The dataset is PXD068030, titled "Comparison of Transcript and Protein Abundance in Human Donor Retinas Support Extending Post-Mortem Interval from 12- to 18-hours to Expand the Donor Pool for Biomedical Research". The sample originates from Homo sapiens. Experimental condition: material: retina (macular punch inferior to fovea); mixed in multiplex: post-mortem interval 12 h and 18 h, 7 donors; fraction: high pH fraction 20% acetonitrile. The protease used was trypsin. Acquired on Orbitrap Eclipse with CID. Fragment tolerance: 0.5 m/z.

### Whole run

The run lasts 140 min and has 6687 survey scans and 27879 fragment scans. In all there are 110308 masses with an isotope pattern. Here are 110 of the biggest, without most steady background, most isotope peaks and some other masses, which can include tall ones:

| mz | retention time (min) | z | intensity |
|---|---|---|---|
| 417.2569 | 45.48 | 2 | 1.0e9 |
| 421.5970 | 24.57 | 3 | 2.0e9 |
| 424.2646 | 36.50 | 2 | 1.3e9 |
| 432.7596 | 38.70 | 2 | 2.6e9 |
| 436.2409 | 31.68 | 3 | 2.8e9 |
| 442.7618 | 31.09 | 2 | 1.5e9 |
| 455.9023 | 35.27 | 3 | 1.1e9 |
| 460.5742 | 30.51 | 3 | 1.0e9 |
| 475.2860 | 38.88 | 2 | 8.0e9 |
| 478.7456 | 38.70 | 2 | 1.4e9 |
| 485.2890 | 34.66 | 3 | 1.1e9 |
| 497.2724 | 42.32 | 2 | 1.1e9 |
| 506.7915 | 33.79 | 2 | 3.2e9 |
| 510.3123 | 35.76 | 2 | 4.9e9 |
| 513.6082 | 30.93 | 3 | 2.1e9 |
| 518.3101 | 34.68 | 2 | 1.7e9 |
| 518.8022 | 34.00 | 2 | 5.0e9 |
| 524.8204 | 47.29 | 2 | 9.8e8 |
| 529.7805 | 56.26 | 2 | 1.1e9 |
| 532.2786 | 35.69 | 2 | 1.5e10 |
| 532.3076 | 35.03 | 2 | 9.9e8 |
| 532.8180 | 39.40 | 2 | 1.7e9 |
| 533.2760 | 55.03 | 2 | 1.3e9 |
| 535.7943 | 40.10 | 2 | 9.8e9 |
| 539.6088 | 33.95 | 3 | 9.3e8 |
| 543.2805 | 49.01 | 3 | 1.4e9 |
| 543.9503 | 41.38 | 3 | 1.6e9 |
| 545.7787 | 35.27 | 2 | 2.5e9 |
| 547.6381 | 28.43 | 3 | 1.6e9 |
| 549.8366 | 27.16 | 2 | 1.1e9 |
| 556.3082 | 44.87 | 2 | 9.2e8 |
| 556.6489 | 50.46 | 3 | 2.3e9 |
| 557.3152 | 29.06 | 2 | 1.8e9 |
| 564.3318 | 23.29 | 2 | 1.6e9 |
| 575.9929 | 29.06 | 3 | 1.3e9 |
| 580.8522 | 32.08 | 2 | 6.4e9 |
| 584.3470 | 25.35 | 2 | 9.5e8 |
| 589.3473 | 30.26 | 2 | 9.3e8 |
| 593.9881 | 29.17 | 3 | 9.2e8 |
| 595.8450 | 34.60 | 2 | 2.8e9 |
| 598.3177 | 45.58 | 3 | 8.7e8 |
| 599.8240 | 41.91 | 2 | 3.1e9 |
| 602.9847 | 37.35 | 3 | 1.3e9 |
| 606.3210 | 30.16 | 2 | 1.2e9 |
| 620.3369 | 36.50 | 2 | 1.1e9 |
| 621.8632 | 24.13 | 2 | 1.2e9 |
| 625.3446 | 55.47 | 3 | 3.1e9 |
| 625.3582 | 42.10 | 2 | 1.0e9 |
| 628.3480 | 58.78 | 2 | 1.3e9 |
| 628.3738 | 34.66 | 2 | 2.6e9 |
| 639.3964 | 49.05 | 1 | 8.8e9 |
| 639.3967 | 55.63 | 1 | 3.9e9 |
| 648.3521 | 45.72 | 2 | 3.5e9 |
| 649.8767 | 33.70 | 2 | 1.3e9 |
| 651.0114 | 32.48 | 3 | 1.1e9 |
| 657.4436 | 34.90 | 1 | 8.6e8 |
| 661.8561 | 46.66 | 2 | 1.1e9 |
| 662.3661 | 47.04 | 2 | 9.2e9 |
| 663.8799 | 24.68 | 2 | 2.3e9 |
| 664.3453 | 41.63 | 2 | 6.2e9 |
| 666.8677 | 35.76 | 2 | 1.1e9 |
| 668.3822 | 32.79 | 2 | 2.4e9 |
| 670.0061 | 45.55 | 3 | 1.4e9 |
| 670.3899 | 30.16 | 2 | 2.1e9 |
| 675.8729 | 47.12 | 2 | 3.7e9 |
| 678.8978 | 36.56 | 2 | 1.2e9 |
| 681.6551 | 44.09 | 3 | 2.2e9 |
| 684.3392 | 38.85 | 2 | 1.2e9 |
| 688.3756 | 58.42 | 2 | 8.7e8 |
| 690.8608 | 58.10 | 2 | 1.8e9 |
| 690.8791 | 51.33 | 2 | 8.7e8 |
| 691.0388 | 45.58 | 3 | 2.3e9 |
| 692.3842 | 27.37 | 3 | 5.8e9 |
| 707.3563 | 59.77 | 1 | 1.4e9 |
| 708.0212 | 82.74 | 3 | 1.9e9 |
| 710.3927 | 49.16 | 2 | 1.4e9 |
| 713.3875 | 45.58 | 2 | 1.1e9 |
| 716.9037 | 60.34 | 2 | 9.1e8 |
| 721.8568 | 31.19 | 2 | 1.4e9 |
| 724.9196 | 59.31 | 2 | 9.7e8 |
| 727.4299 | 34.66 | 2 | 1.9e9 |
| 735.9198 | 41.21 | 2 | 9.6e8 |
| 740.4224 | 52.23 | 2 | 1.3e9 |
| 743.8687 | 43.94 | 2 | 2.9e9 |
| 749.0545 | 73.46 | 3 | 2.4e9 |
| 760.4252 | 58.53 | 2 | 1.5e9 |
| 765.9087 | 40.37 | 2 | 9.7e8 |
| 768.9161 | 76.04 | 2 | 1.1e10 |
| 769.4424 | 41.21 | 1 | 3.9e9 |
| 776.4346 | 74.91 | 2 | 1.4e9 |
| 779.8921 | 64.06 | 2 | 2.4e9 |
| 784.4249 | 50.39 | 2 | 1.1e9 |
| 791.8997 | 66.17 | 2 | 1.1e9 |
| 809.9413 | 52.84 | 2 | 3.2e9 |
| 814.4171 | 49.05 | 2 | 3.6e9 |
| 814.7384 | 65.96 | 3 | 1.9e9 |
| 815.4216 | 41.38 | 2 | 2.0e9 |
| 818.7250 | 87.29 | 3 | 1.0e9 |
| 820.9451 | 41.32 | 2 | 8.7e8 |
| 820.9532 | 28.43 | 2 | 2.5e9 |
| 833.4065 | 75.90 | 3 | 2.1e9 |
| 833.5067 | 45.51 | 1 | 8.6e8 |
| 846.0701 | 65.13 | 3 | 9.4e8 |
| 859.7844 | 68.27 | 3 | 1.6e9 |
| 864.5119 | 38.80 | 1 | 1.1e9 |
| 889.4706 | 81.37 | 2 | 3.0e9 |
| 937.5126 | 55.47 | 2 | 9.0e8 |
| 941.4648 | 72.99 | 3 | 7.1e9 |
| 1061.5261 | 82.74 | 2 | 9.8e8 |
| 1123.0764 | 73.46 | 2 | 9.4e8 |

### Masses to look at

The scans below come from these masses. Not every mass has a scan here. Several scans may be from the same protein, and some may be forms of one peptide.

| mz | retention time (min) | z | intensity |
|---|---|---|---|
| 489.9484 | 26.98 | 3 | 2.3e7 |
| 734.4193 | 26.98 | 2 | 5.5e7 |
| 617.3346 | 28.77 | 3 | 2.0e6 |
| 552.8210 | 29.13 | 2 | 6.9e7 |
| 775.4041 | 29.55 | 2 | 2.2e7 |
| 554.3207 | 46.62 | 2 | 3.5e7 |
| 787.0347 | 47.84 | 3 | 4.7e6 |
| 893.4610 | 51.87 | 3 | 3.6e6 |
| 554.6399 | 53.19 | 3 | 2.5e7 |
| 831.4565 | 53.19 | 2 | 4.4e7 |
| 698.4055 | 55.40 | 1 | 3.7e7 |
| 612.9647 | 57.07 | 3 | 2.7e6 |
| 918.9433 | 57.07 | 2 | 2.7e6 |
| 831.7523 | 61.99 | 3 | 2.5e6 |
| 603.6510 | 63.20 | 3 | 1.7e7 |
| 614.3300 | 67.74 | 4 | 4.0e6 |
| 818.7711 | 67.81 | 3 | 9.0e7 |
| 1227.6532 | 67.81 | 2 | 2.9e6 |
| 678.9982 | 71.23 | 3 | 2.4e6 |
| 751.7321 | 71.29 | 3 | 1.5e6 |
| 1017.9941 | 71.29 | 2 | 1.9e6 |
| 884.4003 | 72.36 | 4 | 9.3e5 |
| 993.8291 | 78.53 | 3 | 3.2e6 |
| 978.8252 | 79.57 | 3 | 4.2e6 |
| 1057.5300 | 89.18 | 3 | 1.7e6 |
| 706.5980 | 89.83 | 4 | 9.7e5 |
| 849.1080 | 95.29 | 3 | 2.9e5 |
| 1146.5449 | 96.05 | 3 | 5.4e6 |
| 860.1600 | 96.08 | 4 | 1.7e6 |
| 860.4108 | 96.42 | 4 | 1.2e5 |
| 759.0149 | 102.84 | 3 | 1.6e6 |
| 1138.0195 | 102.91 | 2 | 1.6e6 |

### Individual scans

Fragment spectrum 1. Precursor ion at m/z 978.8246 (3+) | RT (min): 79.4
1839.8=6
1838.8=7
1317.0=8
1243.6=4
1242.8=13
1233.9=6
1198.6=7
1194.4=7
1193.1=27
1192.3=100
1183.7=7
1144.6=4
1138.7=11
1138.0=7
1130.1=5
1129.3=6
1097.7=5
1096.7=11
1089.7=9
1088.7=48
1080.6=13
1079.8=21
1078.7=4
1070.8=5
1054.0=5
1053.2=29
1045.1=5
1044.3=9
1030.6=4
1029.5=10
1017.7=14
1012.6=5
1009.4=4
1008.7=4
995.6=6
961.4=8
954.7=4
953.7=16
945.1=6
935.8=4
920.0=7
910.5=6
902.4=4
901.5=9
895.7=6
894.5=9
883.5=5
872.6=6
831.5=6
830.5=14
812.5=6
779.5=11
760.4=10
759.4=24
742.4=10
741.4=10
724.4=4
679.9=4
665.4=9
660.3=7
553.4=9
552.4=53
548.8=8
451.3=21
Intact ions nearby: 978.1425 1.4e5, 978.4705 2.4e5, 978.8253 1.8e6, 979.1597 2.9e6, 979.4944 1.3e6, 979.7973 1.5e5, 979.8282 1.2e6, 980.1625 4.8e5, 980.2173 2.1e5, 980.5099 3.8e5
Top candidate: TSNPFLVAAQDSETDYVTTDNLTK(tmtpro) (confidence 99%)
Labelled peaks: y1 +K(tmtpro) = 451.3, y2 +T = 552.4, y3 +L = 665.4, y4 +N = 779.5, y5 +D = 894.5, y6 +T = 995.6, y7 +T = 1096.7, y7^2+ = 548.8, y9^2+ +YV = 679.9, y14^2+ = 953.7, y15^2+ +Q = 1017.7, y16^2+ +A = 1053.2, y17^2+ +A = 1088.7, y18^2+ +V = 1138.0, b6 = 660.3, b7 +V = 759.4, b8 +A = 830.5, b9 +A = 901.5, b10 +Q = 1029.5, b11 +D = 1144.6, b17 = 1838.8, b17^2+ = 920.0, b22^2+ = 1192.3, b23^2+ +T = 1242.8, y15-H2O^2+ = 1008.7, b7-H2O = 741.4, b8-H2O = 812.5, b9-H2O = 883.5, b18-H2O^2+ = 961.4, y2 M+1 = 553.4, b7 M+1 = 760.4, b8 M+1 = 831.5, b9 M+1 = 902.4, b10 M+1 = 1030.6, y7 M+1 = 1097.7, b17 M+1 = 1839.8

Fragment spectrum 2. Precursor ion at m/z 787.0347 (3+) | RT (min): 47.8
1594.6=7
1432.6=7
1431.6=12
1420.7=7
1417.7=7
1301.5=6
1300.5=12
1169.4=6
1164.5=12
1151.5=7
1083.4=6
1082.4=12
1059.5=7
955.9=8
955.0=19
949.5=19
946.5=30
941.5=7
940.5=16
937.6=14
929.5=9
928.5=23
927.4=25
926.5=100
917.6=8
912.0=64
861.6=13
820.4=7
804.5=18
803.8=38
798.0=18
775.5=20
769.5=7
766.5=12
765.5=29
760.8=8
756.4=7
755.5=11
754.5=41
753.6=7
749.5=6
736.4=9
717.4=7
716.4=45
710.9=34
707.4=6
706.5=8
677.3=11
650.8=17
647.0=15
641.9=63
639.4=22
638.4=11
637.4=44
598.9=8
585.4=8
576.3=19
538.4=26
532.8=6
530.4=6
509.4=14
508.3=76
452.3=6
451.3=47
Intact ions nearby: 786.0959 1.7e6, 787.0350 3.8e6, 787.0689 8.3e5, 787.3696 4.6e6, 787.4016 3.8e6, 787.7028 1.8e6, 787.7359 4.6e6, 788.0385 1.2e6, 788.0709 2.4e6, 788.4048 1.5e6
Top candidate: (tmtpro)-ADGESC(cam)SASMMYQEGK(tmtpro) (confidence 99%)
Labelled peaks: y1 +K(tmtpro) = 451.3, y2 +G = 508.3, y3 +E = 637.4, y4 +Q = 765.5, y5 +Y = 928.5, y6 +M = 1059.5, y8^2+ +SM = 639.4, b4 = 677.3, b8 = 1082.4, b9 +S = 1169.4, b9^2+ = 585.4, b10 +M = 1300.5, b10^2+ = 650.8, b11 +M = 1431.6, b11^2+ = 716.4, b12 +Y = 1594.6, b12^2+ = 798.0, b14^2+ +QE = 926.5, b15^2+ +G = 955.0, y10-H2O = 1417.7, b8-H2O^2+ = 532.8, b9-H2O = 1151.5, b9-H2O^2+ = 576.3, b10-H2O^2+ = 641.9, a5 = 736.4, y1 M+1 = 452.3, y2 M+1 = 509.4, y3 M+1 = 638.4, y4 M+1 = 766.5, y5 M+1 = 929.5, b8 M+1 = 1083.4, b10 M+1 = 1301.5, b11 M+1 = 1432.6

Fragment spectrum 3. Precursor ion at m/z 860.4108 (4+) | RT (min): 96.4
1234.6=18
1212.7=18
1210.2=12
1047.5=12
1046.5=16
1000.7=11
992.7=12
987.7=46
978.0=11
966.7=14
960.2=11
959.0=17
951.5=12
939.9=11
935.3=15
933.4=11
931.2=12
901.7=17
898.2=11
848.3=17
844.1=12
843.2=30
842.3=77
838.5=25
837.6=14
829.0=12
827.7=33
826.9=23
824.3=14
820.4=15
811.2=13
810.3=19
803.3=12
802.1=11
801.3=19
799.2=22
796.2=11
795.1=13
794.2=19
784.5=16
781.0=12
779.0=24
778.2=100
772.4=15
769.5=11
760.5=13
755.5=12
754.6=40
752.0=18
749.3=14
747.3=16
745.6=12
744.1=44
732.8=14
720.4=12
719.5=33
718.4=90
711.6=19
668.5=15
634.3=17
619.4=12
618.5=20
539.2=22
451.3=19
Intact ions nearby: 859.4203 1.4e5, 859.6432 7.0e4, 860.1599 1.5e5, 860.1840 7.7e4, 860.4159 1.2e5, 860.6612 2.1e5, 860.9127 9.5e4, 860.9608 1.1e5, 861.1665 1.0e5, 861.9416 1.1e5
Top candidate: (tmtpro)-DAQVPGFC(cam)GDLGGDEEPPFVLLDTDAAGDR at M+1 (confidence 90%)
Labelled peaks: y8 = 820.4, y9 +L = 933.4, y10 +L = 1046.5, y14^2+ = 744.1, y18^2+ = 959.0, y19^2+ +G = 987.7, y23^2+ = 1210.2, b4 = 718.4, y8-NH3 = 803.3, b4 M+1 = 719.5, y10 M+1 = 1047.5

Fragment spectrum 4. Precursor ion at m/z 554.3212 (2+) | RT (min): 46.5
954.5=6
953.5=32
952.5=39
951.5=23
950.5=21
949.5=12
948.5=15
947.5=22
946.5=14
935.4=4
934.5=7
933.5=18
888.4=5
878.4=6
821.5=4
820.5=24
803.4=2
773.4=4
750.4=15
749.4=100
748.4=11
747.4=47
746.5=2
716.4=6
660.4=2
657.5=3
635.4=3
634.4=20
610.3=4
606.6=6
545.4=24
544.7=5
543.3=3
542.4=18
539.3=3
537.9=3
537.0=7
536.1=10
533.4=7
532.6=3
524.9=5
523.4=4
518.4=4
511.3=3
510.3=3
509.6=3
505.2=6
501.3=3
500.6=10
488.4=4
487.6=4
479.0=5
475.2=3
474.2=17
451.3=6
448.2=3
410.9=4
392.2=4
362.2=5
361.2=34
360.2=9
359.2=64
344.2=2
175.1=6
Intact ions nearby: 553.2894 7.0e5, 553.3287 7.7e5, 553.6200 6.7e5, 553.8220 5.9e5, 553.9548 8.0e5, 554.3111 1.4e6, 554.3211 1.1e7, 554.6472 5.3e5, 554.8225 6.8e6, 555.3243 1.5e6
Top candidate: (tmtpro)-SLEDALR (confidence 99%)
Labelled peaks: y1 +R = 175.1, y3 +AL = 359.2, y4 +D = 474.2, y6 +LE = 716.4, b1 +(tmtpro)-S = 392.2, b2 +L = 505.2, b3 +E = 634.4, b4 +D = 749.4, b5 +A = 820.5, b6 +L = 933.5, p-H2O^2+ = 545.4, y3 M+1 = 360.2, y4 M+1 = 475.2, b3 M+1 = 635.4, b4 M+1 = 750.4, b5 M+1 = 821.5, b6 M+1 = 934.5

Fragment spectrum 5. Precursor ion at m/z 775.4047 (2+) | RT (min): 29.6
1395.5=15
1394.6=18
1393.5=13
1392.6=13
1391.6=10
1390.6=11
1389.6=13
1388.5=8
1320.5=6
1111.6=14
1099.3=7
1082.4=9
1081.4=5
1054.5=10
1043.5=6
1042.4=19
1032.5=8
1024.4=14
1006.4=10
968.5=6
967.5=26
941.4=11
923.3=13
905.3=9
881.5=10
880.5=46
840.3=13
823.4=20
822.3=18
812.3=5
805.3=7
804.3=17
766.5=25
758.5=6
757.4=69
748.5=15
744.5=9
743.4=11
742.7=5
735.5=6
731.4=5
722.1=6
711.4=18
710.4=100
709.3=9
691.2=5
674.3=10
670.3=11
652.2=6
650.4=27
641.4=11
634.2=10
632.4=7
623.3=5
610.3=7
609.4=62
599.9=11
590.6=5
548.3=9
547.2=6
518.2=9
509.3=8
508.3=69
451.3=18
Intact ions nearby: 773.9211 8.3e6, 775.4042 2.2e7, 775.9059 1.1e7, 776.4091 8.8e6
Top candidate: YSTSGSSGLTTGK(tmtpro) (confidence 99%)
Labelled peaks: y1 +K(tmtpro) = 451.3, y2 +G = 508.3, y3 +T = 609.4, y4 +T = 710.4, y5 +L = 823.4, y6 +G = 880.5, y7 +S = 967.5, y8 +S = 1054.5, y9 +G = 1111.6, y10^2+ +S = 599.9, y11^2+ +T = 650.4, b7 = 670.3, b9 +GL = 840.3, b10 +T = 941.4, b11 +T = 1042.4, b12 +G = 1099.3, y9-H2O^2+ = 547.2, b7-H2O = 652.2, b9-H2O = 822.3, b10-H2O = 923.3, b11-H2O = 1024.4, b12-H2O = 1081.4, a9 = 812.3, p-H2O^2+ = 766.5, y2 M+1 = 509.3, y3 M+1 = 610.3, y4 M+1 = 711.4, y6 M+1 = 881.5, y7 M+1 = 968.5, b11 M+1 = 1043.5

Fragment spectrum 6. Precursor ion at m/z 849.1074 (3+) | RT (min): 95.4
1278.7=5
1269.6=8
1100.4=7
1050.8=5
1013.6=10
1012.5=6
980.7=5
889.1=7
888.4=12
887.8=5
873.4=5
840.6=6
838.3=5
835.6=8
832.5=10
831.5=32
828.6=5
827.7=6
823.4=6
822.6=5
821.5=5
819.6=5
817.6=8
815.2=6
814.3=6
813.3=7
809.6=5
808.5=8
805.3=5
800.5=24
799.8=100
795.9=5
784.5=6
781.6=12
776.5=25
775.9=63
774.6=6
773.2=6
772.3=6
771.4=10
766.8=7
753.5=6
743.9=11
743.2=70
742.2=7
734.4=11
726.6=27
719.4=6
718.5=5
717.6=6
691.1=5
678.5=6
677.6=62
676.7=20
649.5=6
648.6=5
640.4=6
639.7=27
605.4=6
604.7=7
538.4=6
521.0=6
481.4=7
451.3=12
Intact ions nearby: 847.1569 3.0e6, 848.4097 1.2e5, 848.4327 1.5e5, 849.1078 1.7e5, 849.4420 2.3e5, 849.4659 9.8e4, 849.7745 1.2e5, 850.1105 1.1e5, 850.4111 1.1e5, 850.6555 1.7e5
Top candidate: (tmtpro)-VTEEVVANMPEGLTPDLVQEA (confidence 60%)
Labelled peaks: y7 = 771.4, b9^2+ = 639.7, b14^2+ = 888.4, b11-H2O^2+ = 743.2, y7 M+1 = 772.3

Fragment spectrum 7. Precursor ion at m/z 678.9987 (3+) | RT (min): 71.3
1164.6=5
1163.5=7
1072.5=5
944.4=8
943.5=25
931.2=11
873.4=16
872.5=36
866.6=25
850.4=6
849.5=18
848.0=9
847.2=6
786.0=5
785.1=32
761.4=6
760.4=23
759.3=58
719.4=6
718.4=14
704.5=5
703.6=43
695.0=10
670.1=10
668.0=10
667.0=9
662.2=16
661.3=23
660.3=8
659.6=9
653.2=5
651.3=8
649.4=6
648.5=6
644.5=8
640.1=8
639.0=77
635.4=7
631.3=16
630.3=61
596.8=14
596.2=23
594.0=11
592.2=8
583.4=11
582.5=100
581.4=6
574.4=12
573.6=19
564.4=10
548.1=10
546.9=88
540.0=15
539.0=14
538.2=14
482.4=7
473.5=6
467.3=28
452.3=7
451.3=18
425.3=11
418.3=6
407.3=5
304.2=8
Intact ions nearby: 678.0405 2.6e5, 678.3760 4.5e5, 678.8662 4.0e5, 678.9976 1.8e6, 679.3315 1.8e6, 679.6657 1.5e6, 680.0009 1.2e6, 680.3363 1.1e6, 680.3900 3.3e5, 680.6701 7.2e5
Top candidate: (tmtpro)-LEGNMNEALEYYER (confidence 99%)
Labelled peaks: y2 +ER = 304.2, y3 +Y = 467.3, y4 +Y = 630.3, y5 +E = 759.3, y6 +L = 872.5, y7 +A = 943.5, y8 +E = 1072.5, y9^2+ +N = 594.0, y10^2+ +M = 659.6, b1 +(tmtpro)-L = 418.3, b4 +EGN = 718.4, b5 +M = 849.5, b5^2+ = 425.3, b7^2+ +NE = 546.9, b8 +A = 1163.5, b8^2+ = 582.5, b9^2+ +L = 639.0, b10^2+ +E = 703.6, b11^2+ +Y = 785.1, b12^2+ +Y = 866.6, b13^2+ +E = 931.2, y4 M+1 = 631.3, b4 M+1 = 719.4, y5 M+1 = 760.4, b5 M+1 = 850.4, y6 M+1 = 873.4, y7 M+1 = 944.4, b8 M+1 = 1164.6

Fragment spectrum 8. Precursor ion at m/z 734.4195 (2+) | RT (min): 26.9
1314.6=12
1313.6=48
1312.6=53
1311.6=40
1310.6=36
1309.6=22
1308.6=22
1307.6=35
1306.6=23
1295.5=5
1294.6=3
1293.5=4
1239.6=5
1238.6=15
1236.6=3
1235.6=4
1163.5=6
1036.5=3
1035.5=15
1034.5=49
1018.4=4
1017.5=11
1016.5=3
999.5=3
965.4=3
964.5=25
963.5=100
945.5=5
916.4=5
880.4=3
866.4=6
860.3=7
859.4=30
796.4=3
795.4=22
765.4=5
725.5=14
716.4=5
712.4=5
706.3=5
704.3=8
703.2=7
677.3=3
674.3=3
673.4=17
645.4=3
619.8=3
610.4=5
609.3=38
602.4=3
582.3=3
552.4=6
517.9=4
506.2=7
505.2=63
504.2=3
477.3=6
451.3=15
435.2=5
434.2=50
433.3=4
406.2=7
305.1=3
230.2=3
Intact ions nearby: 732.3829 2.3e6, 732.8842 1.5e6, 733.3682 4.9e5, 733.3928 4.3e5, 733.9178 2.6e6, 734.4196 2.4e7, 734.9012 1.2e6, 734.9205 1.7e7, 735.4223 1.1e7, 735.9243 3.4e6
Top candidate: (tmtpro)-EAPAGEGTK(tmtpro) (confidence 99%)
Labelled peaks: y1 +K(tmtpro) = 451.3, y2 +T = 552.4, y3 +G = 609.3, y5 +GE = 795.4, y6 +A = 866.4, y7 +P = 963.5, y8 +A = 1034.5, y8^2+ = 517.9, b1 +(tmtpro)-E = 434.2, b2 +A = 505.2, b3 +P = 602.4, b4 +A = 673.4, b6 +GE = 859.4, b7 +G = 916.4, b8 +T = 1017.5, y1-H2O = 433.3, y7-H2O = 945.5, y8-H2O = 1016.5, b5-H2O = 712.4, b8-H2O = 999.5, a1 = 406.2, a2 = 477.3, a4 = 645.4, p-H2O^2+ = 725.5, b1 M+1 = 435.2, b2 M+1 = 506.2, y3 M+1 = 610.4, b4 M+1 = 674.3, y5 M+1 = 796.4, b6 M+1 = 860.3, y7 M+1 = 964.5, b8 M+1 = 1018.4, y8 M+1 = 1035.5

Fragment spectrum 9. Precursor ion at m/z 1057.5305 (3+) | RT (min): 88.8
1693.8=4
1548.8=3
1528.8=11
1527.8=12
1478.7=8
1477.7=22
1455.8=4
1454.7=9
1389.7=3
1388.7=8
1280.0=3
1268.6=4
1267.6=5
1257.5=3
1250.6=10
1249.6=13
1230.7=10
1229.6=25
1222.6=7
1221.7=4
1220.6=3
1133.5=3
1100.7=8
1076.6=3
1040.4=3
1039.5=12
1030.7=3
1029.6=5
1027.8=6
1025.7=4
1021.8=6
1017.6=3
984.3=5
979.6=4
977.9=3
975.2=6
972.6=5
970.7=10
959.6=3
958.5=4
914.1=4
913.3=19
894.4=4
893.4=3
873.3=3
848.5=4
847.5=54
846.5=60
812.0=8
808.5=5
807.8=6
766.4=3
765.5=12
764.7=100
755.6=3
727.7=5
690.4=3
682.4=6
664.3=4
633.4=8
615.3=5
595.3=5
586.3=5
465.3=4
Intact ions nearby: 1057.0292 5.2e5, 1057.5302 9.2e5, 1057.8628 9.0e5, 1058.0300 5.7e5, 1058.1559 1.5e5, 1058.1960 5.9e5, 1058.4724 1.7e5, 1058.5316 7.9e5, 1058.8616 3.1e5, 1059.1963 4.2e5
Top candidate: (tmtpro)-EAQPELQEPQPAAPGTPGGFSEVMGSALA (confidence 90%)
Labelled peaks: y13 = 1222.6, y16 +PGT = 1477.7, y17 +A = 1548.8, b3 +(tmtpro)-EAQ = 633.4, b6 +PEL = 972.6, b7 +Q = 1100.7, b8 +E = 1229.6, b10 +PQ = 1454.7, b13 +PAA = 1693.8, b16^2+ +PGT = 975.2, y9-H2O = 846.5, b8 M+1 = 1230.7, b10 M+1 = 1455.8, y16 M+1 = 1478.7

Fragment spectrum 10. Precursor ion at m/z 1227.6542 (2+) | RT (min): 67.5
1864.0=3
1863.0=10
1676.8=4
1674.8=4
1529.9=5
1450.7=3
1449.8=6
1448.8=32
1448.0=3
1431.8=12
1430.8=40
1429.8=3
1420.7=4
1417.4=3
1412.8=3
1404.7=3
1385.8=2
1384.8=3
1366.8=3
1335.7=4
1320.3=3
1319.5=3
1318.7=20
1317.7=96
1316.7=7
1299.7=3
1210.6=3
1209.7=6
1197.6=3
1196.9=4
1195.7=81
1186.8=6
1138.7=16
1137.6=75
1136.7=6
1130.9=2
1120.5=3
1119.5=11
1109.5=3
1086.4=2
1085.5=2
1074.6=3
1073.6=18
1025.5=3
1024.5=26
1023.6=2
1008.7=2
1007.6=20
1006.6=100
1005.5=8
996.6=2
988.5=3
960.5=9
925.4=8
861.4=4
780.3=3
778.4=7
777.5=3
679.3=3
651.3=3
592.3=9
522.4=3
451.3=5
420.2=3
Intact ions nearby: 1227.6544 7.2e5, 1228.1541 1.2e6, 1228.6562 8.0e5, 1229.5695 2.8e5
Top candidate: (tmtpro)-DGDSVM(ox)VLPTIPEEEAK(tmtpro) (confidence 99%)
Labelled peaks: y1 +K(tmtpro) = 451.3, y2 +A = 522.4, y4 +EE = 780.3, y6 +PE = 1006.6, y9 +PTI = 1317.7, y10 +L = 1430.8, y11 +V = 1529.9, y12 +M(ox) = 1676.8, y14 +SV = 1863.0, b1 +(tmtpro)-D = 420.2, b3 +GD = 592.3, b4 +S = 679.3, b5 +V = 778.4, b6 +M(ox) = 925.4, b7 +V = 1024.5, b8 +L = 1137.6, b10 +PT = 1335.7, b11 +I = 1448.8, b13 +PE = 1674.8, y6-H2O = 988.5, y9-H2O = 1299.7, y10-H2O = 1412.8, a7 = 996.6, a8 = 1109.5, a11 = 1420.7, y7 or b8-H2O = 1119.5, y6 M+1 = 1007.6, b7 M+1 = 1025.5, b8 M+1 = 1138.7, y9 M+1 = 1318.7, y10 M+1 = 1431.8, b11 M+1 = 1449.8, y14 M+1 = 1864.0

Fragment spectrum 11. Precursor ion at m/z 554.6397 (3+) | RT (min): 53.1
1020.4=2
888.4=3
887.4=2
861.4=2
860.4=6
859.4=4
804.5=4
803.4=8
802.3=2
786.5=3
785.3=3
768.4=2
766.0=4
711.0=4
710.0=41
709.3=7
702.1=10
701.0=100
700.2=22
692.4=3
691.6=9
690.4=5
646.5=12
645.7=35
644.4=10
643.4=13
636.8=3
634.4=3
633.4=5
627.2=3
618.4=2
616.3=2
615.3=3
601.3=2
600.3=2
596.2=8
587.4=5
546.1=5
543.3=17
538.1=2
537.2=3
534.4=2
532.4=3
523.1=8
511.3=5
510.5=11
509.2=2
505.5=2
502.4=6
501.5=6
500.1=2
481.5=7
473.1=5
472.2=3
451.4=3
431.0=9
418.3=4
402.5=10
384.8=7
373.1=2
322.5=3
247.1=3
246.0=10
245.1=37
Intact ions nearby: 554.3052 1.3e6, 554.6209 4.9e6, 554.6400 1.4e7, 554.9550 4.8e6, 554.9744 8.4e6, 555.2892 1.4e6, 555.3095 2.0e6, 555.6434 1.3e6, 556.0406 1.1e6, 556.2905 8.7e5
Top candidate: (tmtpro)-ASAVGIGTTQVQPE (confidence 99%)
Labelled peaks: y2 +PE = 245.1, y3 +Q = 373.1, y4 +V = 472.2, y5 +Q = 600.3, y6 +T = 701.0, y7 +T = 802.3, y8 +G = 859.4, b3 +(tmtpro)-ASA = 534.4, b4 +V = 633.4, b5 +G = 690.4, b6 +I = 803.4, b6^2+ = 402.5, b7 +G = 860.4, b7^2+ = 431.0, b10^2+ +TTQ = 596.2, b11^2+ +V = 645.7, b4-H2O = 615.3, b12-H2O^2+ = 700.2, y6 M+1 = 702.1, b6 M+1 = 804.5, b7 M+1 = 861.4

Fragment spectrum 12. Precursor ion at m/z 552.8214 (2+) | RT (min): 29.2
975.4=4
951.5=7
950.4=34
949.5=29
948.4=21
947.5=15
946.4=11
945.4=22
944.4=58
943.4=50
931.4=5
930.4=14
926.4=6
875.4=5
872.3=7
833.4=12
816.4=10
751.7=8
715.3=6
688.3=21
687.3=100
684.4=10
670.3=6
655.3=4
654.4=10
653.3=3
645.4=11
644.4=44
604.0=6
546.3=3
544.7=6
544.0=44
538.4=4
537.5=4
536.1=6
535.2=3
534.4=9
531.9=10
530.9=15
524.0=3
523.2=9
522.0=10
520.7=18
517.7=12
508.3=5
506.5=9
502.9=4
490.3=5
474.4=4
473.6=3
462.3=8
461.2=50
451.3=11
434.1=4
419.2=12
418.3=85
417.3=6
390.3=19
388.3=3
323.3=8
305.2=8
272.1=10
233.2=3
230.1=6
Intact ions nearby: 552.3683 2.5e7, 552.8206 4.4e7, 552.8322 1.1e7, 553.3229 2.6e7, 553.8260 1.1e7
Top candidate: (tmtpro)-IPEATNR (confidence 95%)
Labelled peaks: y4 = 461.2, y6 +PE = 687.3, b1 +(tmtpro)-I = 418.3, b3 +PE = 644.4, b4 +A = 715.3, b5 +T = 816.4, b6 +N = 930.4, y2-NH3 = 272.1, y6-NH3 = 670.3, a1 or y3 = 390.3, p-H2O^2+ = 544.0, b1 M+1 = 419.2, y4 M+1 = 462.3, b3 M+1 = 645.4, y6 M+1 = 688.3, b6 M+1 = 931.4

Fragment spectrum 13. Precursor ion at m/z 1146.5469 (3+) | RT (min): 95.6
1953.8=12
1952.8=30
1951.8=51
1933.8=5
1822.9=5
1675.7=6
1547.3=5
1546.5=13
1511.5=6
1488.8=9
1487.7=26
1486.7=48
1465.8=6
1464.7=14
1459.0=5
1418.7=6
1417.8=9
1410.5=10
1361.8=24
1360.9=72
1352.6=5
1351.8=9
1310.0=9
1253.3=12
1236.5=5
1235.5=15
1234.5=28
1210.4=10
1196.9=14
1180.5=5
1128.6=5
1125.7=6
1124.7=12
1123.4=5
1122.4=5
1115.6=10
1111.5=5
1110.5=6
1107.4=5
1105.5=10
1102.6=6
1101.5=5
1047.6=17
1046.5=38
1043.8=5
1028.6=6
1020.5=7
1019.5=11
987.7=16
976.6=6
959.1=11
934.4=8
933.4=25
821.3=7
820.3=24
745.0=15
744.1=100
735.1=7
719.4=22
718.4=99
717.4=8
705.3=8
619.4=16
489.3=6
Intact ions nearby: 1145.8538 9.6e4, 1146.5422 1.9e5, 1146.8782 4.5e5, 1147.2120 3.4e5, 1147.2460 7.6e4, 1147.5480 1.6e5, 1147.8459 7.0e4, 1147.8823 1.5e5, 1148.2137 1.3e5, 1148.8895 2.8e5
Top candidate: (tmtpro)-DAQVPGFC(cam)GDLGGDEEPPFVLLDTDAAGDR (confidence 90%)
Labelled peaks: y5 = 489.3, y7 +TD = 705.3, y8 +D = 820.3, y9 +L = 933.4, y10 +L = 1046.5, y14 = 1486.7, y14^2+ = 744.1, y18^2+ = 959.1, y19^2+ +G = 987.7, y21^2+ +DL = 1101.5, y23^2+ +C(cam)G = 1210.4, y26^2+ +PGF = 1360.9, y27^2+ +V = 1410.5, b3 +(tmtpro)-DAQ = 619.4, b4 +V = 718.4, b7 +PGF = 1019.5, b11 = 1464.7, b15 = 1822.9, b16 +E = 1951.8, b16^2+ = 976.6, b20^2+ = 1196.9, b21^2+ +L = 1253.3, b22^2+ +L = 1310.0, b24^2+ +DT = 1417.8, b27^2+ +DAA = 1546.5, y10-H2O = 1028.6, y11-NH3 = 1128.6, b14-H2O = 1675.7, b16-H2O = 1933.8, y26-H2O^2+ or b10 = 1351.8, b4 M+1 = 719.4, y8 M+1 = 821.3, y9 M+1 = 934.4, b7 M+1 = 1020.5, y10 M+1 = 1047.6, b11 M+1 = 1465.8, y14 M+1 = 1487.7, b16 M+1 = 1952.8

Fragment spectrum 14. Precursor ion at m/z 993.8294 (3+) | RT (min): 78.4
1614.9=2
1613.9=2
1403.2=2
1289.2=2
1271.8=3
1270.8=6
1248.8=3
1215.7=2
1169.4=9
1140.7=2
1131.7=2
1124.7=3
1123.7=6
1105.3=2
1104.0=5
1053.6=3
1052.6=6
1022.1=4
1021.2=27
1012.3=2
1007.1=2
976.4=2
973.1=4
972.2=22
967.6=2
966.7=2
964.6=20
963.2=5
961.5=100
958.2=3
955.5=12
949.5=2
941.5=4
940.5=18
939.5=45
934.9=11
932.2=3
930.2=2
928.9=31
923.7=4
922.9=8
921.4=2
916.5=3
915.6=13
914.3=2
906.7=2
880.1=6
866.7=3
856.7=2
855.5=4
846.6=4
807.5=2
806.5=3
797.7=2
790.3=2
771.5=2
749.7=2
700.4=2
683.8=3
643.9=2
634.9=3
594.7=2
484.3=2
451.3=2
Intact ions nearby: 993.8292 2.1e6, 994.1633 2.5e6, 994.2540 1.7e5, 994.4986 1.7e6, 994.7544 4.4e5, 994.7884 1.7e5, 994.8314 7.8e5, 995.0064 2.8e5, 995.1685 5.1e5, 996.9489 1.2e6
Top candidate: (tmtpro)-RRGS(ph)S(ph)GSVDETLFALPAASEPVIR (confidence 75%) or (tmtpro)-RRGS(ph)SGS(ph)VDETLFALPAASEPVIR (confidence 10%) or (tmtpro)-RRGSS(ph)GS(ph)VDETLFALPAASEPVIR (confidence 10%)
These differ only in where the modification sits.
Labelled peaks for the leading candidate: y6 = 700.4, y9 +PAA = 939.5, y10 +L = 1052.6, y11 +A = 1123.7, y12 +F = 1270.8, y15 +ETL = 1613.9, y18^2+ +SVD = 958.2, b12^2+ = 855.5, b13^2+ +F = 928.9, b14^2+ +A = 964.6, b18^2+ = 1140.7, b9-H3PO4^2+ = 634.9, b12-H3PO4^2+ = 806.5, b12-H2O^2+ = 846.6, b13-H3PO4^2+ = 880.1, b14-H3PO4^2+ = 915.6, b14-H2O^2+ = 955.5, b15-H3PO4^2+ = 972.2, b18-H2O^2+ = 1131.7, b15^2+ or y20-H3PO4^2+ = 1021.2, p-H3PO4^3+ = 961.5, y9 M+1 = 940.5, y10 M+1 = 1053.6, y11 M+1 = 1124.7, y12 M+1 = 1271.8, y15 M+1 = 1614.9

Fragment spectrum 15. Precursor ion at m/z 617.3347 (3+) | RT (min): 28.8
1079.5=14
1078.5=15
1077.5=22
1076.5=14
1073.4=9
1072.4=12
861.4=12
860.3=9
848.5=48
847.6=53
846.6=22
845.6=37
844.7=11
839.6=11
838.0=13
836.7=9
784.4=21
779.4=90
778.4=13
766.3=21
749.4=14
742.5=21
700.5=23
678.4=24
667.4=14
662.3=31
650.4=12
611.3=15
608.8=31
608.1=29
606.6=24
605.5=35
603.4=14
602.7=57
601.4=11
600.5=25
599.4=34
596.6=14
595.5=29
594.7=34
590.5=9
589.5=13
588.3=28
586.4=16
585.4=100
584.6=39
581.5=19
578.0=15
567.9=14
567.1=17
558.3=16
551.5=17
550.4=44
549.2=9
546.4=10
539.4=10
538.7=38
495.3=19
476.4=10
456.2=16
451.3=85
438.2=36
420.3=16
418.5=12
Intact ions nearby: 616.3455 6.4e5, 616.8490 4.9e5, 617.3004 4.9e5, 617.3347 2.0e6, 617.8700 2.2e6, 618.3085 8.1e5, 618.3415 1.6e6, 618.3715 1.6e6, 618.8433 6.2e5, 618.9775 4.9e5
Top candidate: (tmtpro)-IEDAQGNTEHK(tmtpro) (confidence 90%)
Labelled peaks: y1 +K(tmtpro) = 451.3, y2 +H = 588.3, y6^2+ = 495.3, y8^2+ +AQ = 594.7, b3 +(tmtpro)-IED = 662.3, b5 +AQ = 861.4, y2 M+1 = 589.5

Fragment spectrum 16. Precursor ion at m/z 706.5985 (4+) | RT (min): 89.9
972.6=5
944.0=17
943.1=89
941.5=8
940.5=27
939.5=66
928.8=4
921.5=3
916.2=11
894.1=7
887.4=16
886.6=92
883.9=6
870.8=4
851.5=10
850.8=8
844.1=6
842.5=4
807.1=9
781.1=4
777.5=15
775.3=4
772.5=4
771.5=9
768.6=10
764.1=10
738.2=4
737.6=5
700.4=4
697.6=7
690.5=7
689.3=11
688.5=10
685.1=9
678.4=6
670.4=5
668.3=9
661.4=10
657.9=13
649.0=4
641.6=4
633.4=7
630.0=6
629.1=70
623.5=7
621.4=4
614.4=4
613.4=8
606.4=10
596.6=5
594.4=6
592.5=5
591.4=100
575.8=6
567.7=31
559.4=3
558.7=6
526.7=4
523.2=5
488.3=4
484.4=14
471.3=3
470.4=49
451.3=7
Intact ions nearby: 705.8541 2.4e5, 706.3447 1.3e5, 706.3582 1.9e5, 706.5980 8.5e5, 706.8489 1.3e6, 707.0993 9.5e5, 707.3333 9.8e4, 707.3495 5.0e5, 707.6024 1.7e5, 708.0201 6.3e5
Top candidate: (tmtpro)-RGS(ph)SGS(ph)VDETLFALPAASEPVIR (confidence 30%) or (tmtpro)-RGSS(ph)GS(ph)VDETLFALPAASEPVIR (confidence 30%) or (tmtpro)-RGS(ph)S(ph)GSVDETLFALPAASEPVIR (confidence 15%) or (tmtpro)-RGSSGS(ph)VDET(ph)LFALPAASEPVIR (confidence 10%)
These differ only in where the modification sits.
Labelled peaks for the leading candidate: y4 = 484.4, y5 +E = 613.4, y6 +S = 700.4, y7 +A = 771.5, y9 +PA = 939.5, y9^2+ = 470.4, b11^2+ = 777.5, b13^2+ +FA = 886.6, b14^2+ +L = 943.1, b3-NH3 = 668.3, b9-H3PO4^2+ = 621.4, b11-H2O^2+ = 768.6, b14-H3PO4^2+ = 894.1, y5 M+1 = 614.4, y9 M+1 = 940.5

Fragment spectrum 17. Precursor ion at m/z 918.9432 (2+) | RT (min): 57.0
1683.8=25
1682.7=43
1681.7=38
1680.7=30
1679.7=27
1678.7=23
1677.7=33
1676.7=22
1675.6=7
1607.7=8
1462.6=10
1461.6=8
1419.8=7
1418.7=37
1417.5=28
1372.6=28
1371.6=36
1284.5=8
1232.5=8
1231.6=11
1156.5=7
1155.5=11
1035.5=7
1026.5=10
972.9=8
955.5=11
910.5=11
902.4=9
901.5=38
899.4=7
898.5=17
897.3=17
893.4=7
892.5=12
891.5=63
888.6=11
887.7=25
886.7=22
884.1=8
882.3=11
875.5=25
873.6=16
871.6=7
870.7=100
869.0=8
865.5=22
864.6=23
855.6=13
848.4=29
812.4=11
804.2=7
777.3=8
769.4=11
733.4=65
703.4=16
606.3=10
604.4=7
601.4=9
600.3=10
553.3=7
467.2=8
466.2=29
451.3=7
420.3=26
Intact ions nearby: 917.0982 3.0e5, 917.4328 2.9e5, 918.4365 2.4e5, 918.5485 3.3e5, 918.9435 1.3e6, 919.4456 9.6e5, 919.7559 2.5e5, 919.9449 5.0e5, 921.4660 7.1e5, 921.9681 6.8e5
Top candidate: (tmtpro)-AFC(cam)ETLEETNYR (confidence 90%)
Labelled peaks: y4 = 553.3, y11 = 1461.6, b4 = 812.4, b6 +TL = 1026.5, b7 +E = 1155.5, b8 +E = 1284.5, b7 M+1 = 1156.5

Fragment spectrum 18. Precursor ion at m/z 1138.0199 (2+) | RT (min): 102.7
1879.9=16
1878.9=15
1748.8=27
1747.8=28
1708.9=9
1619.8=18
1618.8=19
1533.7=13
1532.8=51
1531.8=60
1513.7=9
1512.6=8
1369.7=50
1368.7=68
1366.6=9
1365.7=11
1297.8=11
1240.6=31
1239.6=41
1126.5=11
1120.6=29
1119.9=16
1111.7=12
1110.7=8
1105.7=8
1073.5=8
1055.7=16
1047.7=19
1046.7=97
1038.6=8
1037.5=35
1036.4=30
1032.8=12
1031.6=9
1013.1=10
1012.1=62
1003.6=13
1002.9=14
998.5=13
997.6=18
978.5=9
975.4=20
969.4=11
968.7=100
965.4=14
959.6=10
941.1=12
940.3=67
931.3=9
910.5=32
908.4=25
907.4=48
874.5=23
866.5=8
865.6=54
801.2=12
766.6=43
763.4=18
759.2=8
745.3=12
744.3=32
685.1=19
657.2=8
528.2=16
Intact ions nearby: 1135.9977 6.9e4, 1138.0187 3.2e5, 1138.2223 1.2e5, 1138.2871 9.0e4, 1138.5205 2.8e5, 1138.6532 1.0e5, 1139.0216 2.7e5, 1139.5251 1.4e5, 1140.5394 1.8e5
Top candidate: (tmtpro)-DLTEFSELEYSEMGSSF (confidence 99%)
Labelled peaks: y5 = 528.2, y6 +E = 657.2, y7 +S = 744.3, y8 +Y = 907.4, y9 +E = 1036.4, y12 +SEL = 1365.7, y13 +F = 1512.6, b4 = 763.4, b5 +F = 910.5, b6 +S = 997.6, b7 +E = 1126.5, b8 +L = 1239.6, b9 +E = 1368.7, b10 +Y = 1531.8, b11 +S = 1618.8, b12 +E = 1747.8, b13 +M = 1878.9, b10-H2O = 1513.7, a6 = 969.4, y8 M+1 = 908.4, b6 M+1 = 998.5, b8 M+1 = 1240.6, y12 M+1 = 1366.6, b9 M+1 = 1369.7, b10 M+1 = 1532.8, b11 M+1 = 1619.8, b12 M+1 = 1748.8, b13 M+1 = 1879.9

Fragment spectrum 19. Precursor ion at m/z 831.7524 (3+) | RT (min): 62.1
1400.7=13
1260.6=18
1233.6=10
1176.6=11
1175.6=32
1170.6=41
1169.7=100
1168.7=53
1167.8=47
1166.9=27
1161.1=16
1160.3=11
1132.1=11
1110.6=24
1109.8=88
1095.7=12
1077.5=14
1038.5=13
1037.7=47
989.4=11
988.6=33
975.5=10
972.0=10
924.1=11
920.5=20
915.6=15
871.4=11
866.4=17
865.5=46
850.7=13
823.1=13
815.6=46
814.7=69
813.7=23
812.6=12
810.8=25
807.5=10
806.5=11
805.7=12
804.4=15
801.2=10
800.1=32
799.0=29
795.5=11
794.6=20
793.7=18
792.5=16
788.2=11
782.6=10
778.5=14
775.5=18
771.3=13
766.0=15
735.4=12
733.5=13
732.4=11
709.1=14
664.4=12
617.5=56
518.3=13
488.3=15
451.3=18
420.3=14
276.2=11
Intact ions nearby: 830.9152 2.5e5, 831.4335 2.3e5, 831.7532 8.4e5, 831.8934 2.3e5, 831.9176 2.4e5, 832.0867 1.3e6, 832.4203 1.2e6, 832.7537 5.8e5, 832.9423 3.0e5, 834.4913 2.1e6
Top candidate: (tmtpro)-DMLAANPQDRPDAFELETR (confidence 99%)
Labelled peaks: y2 +TR = 276.2, y4 +LE = 518.3, y6 +FE = 794.6, y7 +A = 865.5, y9 +PD = 1077.5, y10 +R = 1233.6, y10^2+ = 617.5, y17^2+ = 972.0, y18^2+ +M = 1037.7, b1 +(tmtpro)-D = 420.3, b3 +ML = 664.4, b4 +A = 735.4, b6 +AN = 920.5, b9 +PQD = 1260.6, b10^2+ +R = 709.1, b12^2+ +PD = 814.7, b13^2+ +A = 850.7, b14^2+ +F = 924.1, b15^2+ +E = 988.6, b17^2+ +LE = 1109.8, b18^2+ +T = 1160.3, y13-H2O^2+ or a5 = 778.5, y6 M+1 = 795.5, y7 M+1 = 866.4

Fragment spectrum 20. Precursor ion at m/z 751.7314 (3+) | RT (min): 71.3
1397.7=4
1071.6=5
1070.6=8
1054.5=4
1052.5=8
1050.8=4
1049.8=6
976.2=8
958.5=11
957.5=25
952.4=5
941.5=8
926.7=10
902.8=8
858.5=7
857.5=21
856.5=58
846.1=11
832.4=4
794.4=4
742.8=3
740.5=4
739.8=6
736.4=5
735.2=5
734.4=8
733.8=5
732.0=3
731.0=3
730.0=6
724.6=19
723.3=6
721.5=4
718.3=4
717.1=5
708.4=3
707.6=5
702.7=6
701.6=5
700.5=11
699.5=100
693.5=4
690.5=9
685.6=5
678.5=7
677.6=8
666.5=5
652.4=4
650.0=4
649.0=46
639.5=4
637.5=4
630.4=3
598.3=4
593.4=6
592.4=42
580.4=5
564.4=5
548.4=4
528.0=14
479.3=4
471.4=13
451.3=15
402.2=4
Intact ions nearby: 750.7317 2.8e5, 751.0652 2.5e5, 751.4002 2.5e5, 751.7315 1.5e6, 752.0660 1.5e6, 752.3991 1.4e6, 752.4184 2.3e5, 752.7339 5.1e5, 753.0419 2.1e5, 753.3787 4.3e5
Top candidate: (tmtpro)-SAPYAM(ox)LELTPEEVVQR (confidence 99%)
Labelled peaks: y3 +VQR = 402.2, y5 +EV = 630.4, y7 +PE = 856.5, y8 +T = 957.5, y8^2+ = 479.3, y9 +L = 1070.6, b4 = 723.3, b5 +A = 794.4, b6 +M(ox) = 941.5, b6^2+ = 471.4, b7 +L = 1054.5, b7^2+ = 528.0, b8^2+ +E = 592.4, b9^2+ +L = 649.0, b10 +T = 1397.7, b10^2+ = 699.5, b14^2+ = 926.7, b15^2+ +V = 976.2, b10-H2O^2+ = 690.5, y7 M+1 = 857.5, y8 M+1 = 958.5, y9 M+1 = 1071.6

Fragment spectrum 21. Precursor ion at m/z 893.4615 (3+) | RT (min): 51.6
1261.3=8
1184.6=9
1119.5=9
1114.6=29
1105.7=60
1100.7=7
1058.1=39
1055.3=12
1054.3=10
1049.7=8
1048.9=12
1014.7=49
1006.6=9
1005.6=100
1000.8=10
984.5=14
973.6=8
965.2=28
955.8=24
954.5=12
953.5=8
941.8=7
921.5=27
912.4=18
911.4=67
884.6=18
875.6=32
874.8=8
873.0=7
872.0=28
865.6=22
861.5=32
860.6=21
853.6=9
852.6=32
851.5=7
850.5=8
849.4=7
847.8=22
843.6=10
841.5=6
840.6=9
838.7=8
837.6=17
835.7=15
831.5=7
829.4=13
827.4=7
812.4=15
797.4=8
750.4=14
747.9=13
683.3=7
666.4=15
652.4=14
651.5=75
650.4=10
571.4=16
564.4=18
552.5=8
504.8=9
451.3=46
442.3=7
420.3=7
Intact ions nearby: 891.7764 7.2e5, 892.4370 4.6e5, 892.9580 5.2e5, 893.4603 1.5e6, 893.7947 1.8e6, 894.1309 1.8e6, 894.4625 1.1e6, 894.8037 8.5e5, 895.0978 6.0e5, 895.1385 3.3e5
Top candidate: (tmtpro)-HEPENPPPYEEAM(ox)SVSLK(tmtpro) (confidence 99%)
Labelled peaks: y1 +K(tmtpro) = 451.3, y2 +L = 564.4, y3 +S = 651.5, y4 +V = 750.4, y5 +S = 837.6, y6 +M(ox) = 984.5, y13^2+ = 884.6, y14^2+ +N = 941.8, b1 +(tmtpro)-H = 442.3, b2 +E = 571.4, b4 +PE = 797.4, b5 +N = 911.4, b6^2+ +P = 504.8, b9^2+ +PPY = 683.3, b10^2+ +E = 747.9, b11^2+ +E = 812.4, b12^2+ +A = 847.8, b13^2+ +M(ox) = 921.5, b14^2+ +S = 965.2, b15^2+ +V = 1014.7, b16^2+ +S = 1058.1, b17^2+ +L = 1114.6, y13-H2O^2+ = 875.6, b3-H2O = 650.4, b7 or b17-H2O^2+ = 1105.7, y8 or b8-H2O = 1184.6, y3 M+1 = 652.4, y5 M+1 = 838.7, b5 M+1 = 912.4

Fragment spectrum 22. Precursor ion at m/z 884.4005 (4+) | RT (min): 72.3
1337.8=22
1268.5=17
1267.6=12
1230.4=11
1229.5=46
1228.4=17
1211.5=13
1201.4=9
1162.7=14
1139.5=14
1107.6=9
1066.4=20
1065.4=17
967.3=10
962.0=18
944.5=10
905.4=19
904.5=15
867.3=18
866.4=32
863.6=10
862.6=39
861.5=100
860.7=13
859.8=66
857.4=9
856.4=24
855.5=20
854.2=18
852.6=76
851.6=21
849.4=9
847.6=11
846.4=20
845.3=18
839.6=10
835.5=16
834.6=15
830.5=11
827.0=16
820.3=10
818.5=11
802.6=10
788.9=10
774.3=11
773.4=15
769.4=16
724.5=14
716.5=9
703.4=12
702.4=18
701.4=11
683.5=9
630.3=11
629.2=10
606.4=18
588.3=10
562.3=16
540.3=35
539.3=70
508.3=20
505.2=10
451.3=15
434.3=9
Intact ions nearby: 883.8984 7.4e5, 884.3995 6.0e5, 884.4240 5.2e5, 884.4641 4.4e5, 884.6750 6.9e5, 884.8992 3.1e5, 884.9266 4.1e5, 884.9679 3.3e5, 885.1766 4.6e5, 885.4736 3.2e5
Top candidate: no peptide assigned

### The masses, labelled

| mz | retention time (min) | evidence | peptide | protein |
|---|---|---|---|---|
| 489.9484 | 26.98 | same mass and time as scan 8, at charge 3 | (tmtpro)-EAPAGEGTK(tmtpro) | TULP1 |
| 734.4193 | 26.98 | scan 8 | (tmtpro)-EAPAGEGTK(tmtpro) | TULP1 |
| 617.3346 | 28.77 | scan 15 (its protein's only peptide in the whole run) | (tmtpro)-IEDAQGNTEHK(tmtpro) | PLEKHM3 (rests on one peptide) |
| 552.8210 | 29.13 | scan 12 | (tmtpro)-IPEATNR | SERPINC1 |
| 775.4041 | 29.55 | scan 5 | YSTSGSSGLTTGK(tmtpro) | IMMT |
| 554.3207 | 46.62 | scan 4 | (tmtpro)-SLEDALR | IMMT |
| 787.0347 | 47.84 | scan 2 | (tmtpro)-ADGESC(cam)SASMMYQEGK(tmtpro) | SERPINC1 |
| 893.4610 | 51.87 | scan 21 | (tmtpro)-HEPENPPPYEEAM(ox)SVSLK(tmtpro) | RTN4 |
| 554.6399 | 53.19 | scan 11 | (tmtpro)-ASAVGIGTTQVQPE | IMMT |
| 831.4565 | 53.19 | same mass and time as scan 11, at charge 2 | (tmtpro)-ASAVGIGTTQVQPE | IMMT |
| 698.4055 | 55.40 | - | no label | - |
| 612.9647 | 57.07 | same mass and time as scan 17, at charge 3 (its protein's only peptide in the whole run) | (tmtpro)-AFC(cam)ETLEETNYR | SNX16 (rests on one peptide) |
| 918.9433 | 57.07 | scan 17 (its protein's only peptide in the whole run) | (tmtpro)-AFC(cam)ETLEETNYR | SNX16 (rests on one peptide) |
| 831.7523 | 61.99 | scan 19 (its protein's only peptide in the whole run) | (tmtpro)-DMLAANPQDRPDAFELETR | STK35 (rests on one peptide) |
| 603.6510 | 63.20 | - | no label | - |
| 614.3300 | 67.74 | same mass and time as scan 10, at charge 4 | (tmtpro)-DGDSVM(ox)VLPTIPEEEAK(tmtpro) | PRDX6 |
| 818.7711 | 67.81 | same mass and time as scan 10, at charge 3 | (tmtpro)-DGDSVM(ox)VLPTIPEEEAK(tmtpro) | PRDX6 |
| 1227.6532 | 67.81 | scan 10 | (tmtpro)-DGDSVM(ox)VLPTIPEEEAK(tmtpro) | PRDX6 |
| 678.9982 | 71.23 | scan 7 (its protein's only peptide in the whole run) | (tmtpro)-LEGNMNEALEYYER | IFIT1 (rests on one peptide) |
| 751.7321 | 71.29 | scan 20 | (tmtpro)-SAPYAM(ox)LELTPEEVVQR | GUCY2D |
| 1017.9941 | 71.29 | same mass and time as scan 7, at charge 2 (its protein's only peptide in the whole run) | (tmtpro)-LEGNMNEALEYYER | IFIT1 (rests on one peptide) |
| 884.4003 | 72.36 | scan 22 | no label | - |
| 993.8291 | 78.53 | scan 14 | (tmtpro)-RRGS(ph)S(ph)GSVDETLFALPAASEPVIR (site uncertain) | RTN4 |
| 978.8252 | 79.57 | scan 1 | TSNPFLVAAQDSETDYVTTDNLTK(tmtpro) | RTN4 |
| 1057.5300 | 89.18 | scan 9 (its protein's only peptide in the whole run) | (tmtpro)-EAQPELQEPQPAAPGTPGGFSEVMGSALA | DUS1L (rests on one peptide) |
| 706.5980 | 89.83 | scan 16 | (tmtpro)-RGS(ph)SGS(ph)VDETLFALPAASEPVIR (site uncertain) | RTN4 |
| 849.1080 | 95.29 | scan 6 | (tmtpro)-VTEEVVANMPEGLTPDLVQEA (uncertain) | RTN4, if the peptide is right |
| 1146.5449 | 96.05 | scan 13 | (tmtpro)-DAQVPGFC(cam)GDLGGDEEPPFVLLDTDAAGDR | GUCY2D |
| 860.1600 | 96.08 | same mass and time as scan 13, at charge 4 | (tmtpro)-DAQVPGFC(cam)GDLGGDEEPPFVLLDTDAAGDR | GUCY2D |
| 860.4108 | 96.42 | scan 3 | (tmtpro)-DAQVPGFC(cam)GDLGGDEEPPFVLLDTDAAGDR at M+1 | GUCY2D |
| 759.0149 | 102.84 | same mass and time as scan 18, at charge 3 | (tmtpro)-DLTEFSELEYSEMGSSF | RTN4 |
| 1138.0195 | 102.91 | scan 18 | (tmtpro)-DLTEFSELEYSEMGSSF | RTN4 |

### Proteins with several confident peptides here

- Scans 1, 14, 16, 18 and 21: 5 peptides of Reticulon-4 (RTN4, Q9NQC3). These scans cover residues 178-201, 288-304, 514-537 and 651-668 of its 1192 residues. Scan 6 may belong here too.
- Scans 2 and 12: 2 peptides of Antithrombin-III (SERPINC1, P01008). These scans cover residues 72-78 and 274-289 of its 464 residues.
- Scans 3, 13 and 20: 2 peptides of Retinal guanylyl cyclase 1 (GUCY2D, Q02846). These scans cover residues 384-413 and 743-759 of its 1103 residues.
- Scans 4, 5 and 11: 3 peptides of MICOS complex subunit MIC60 (IMMT, Q16891). These scans cover residues 33-45, 223-229 and 745-758 of its 758 residues.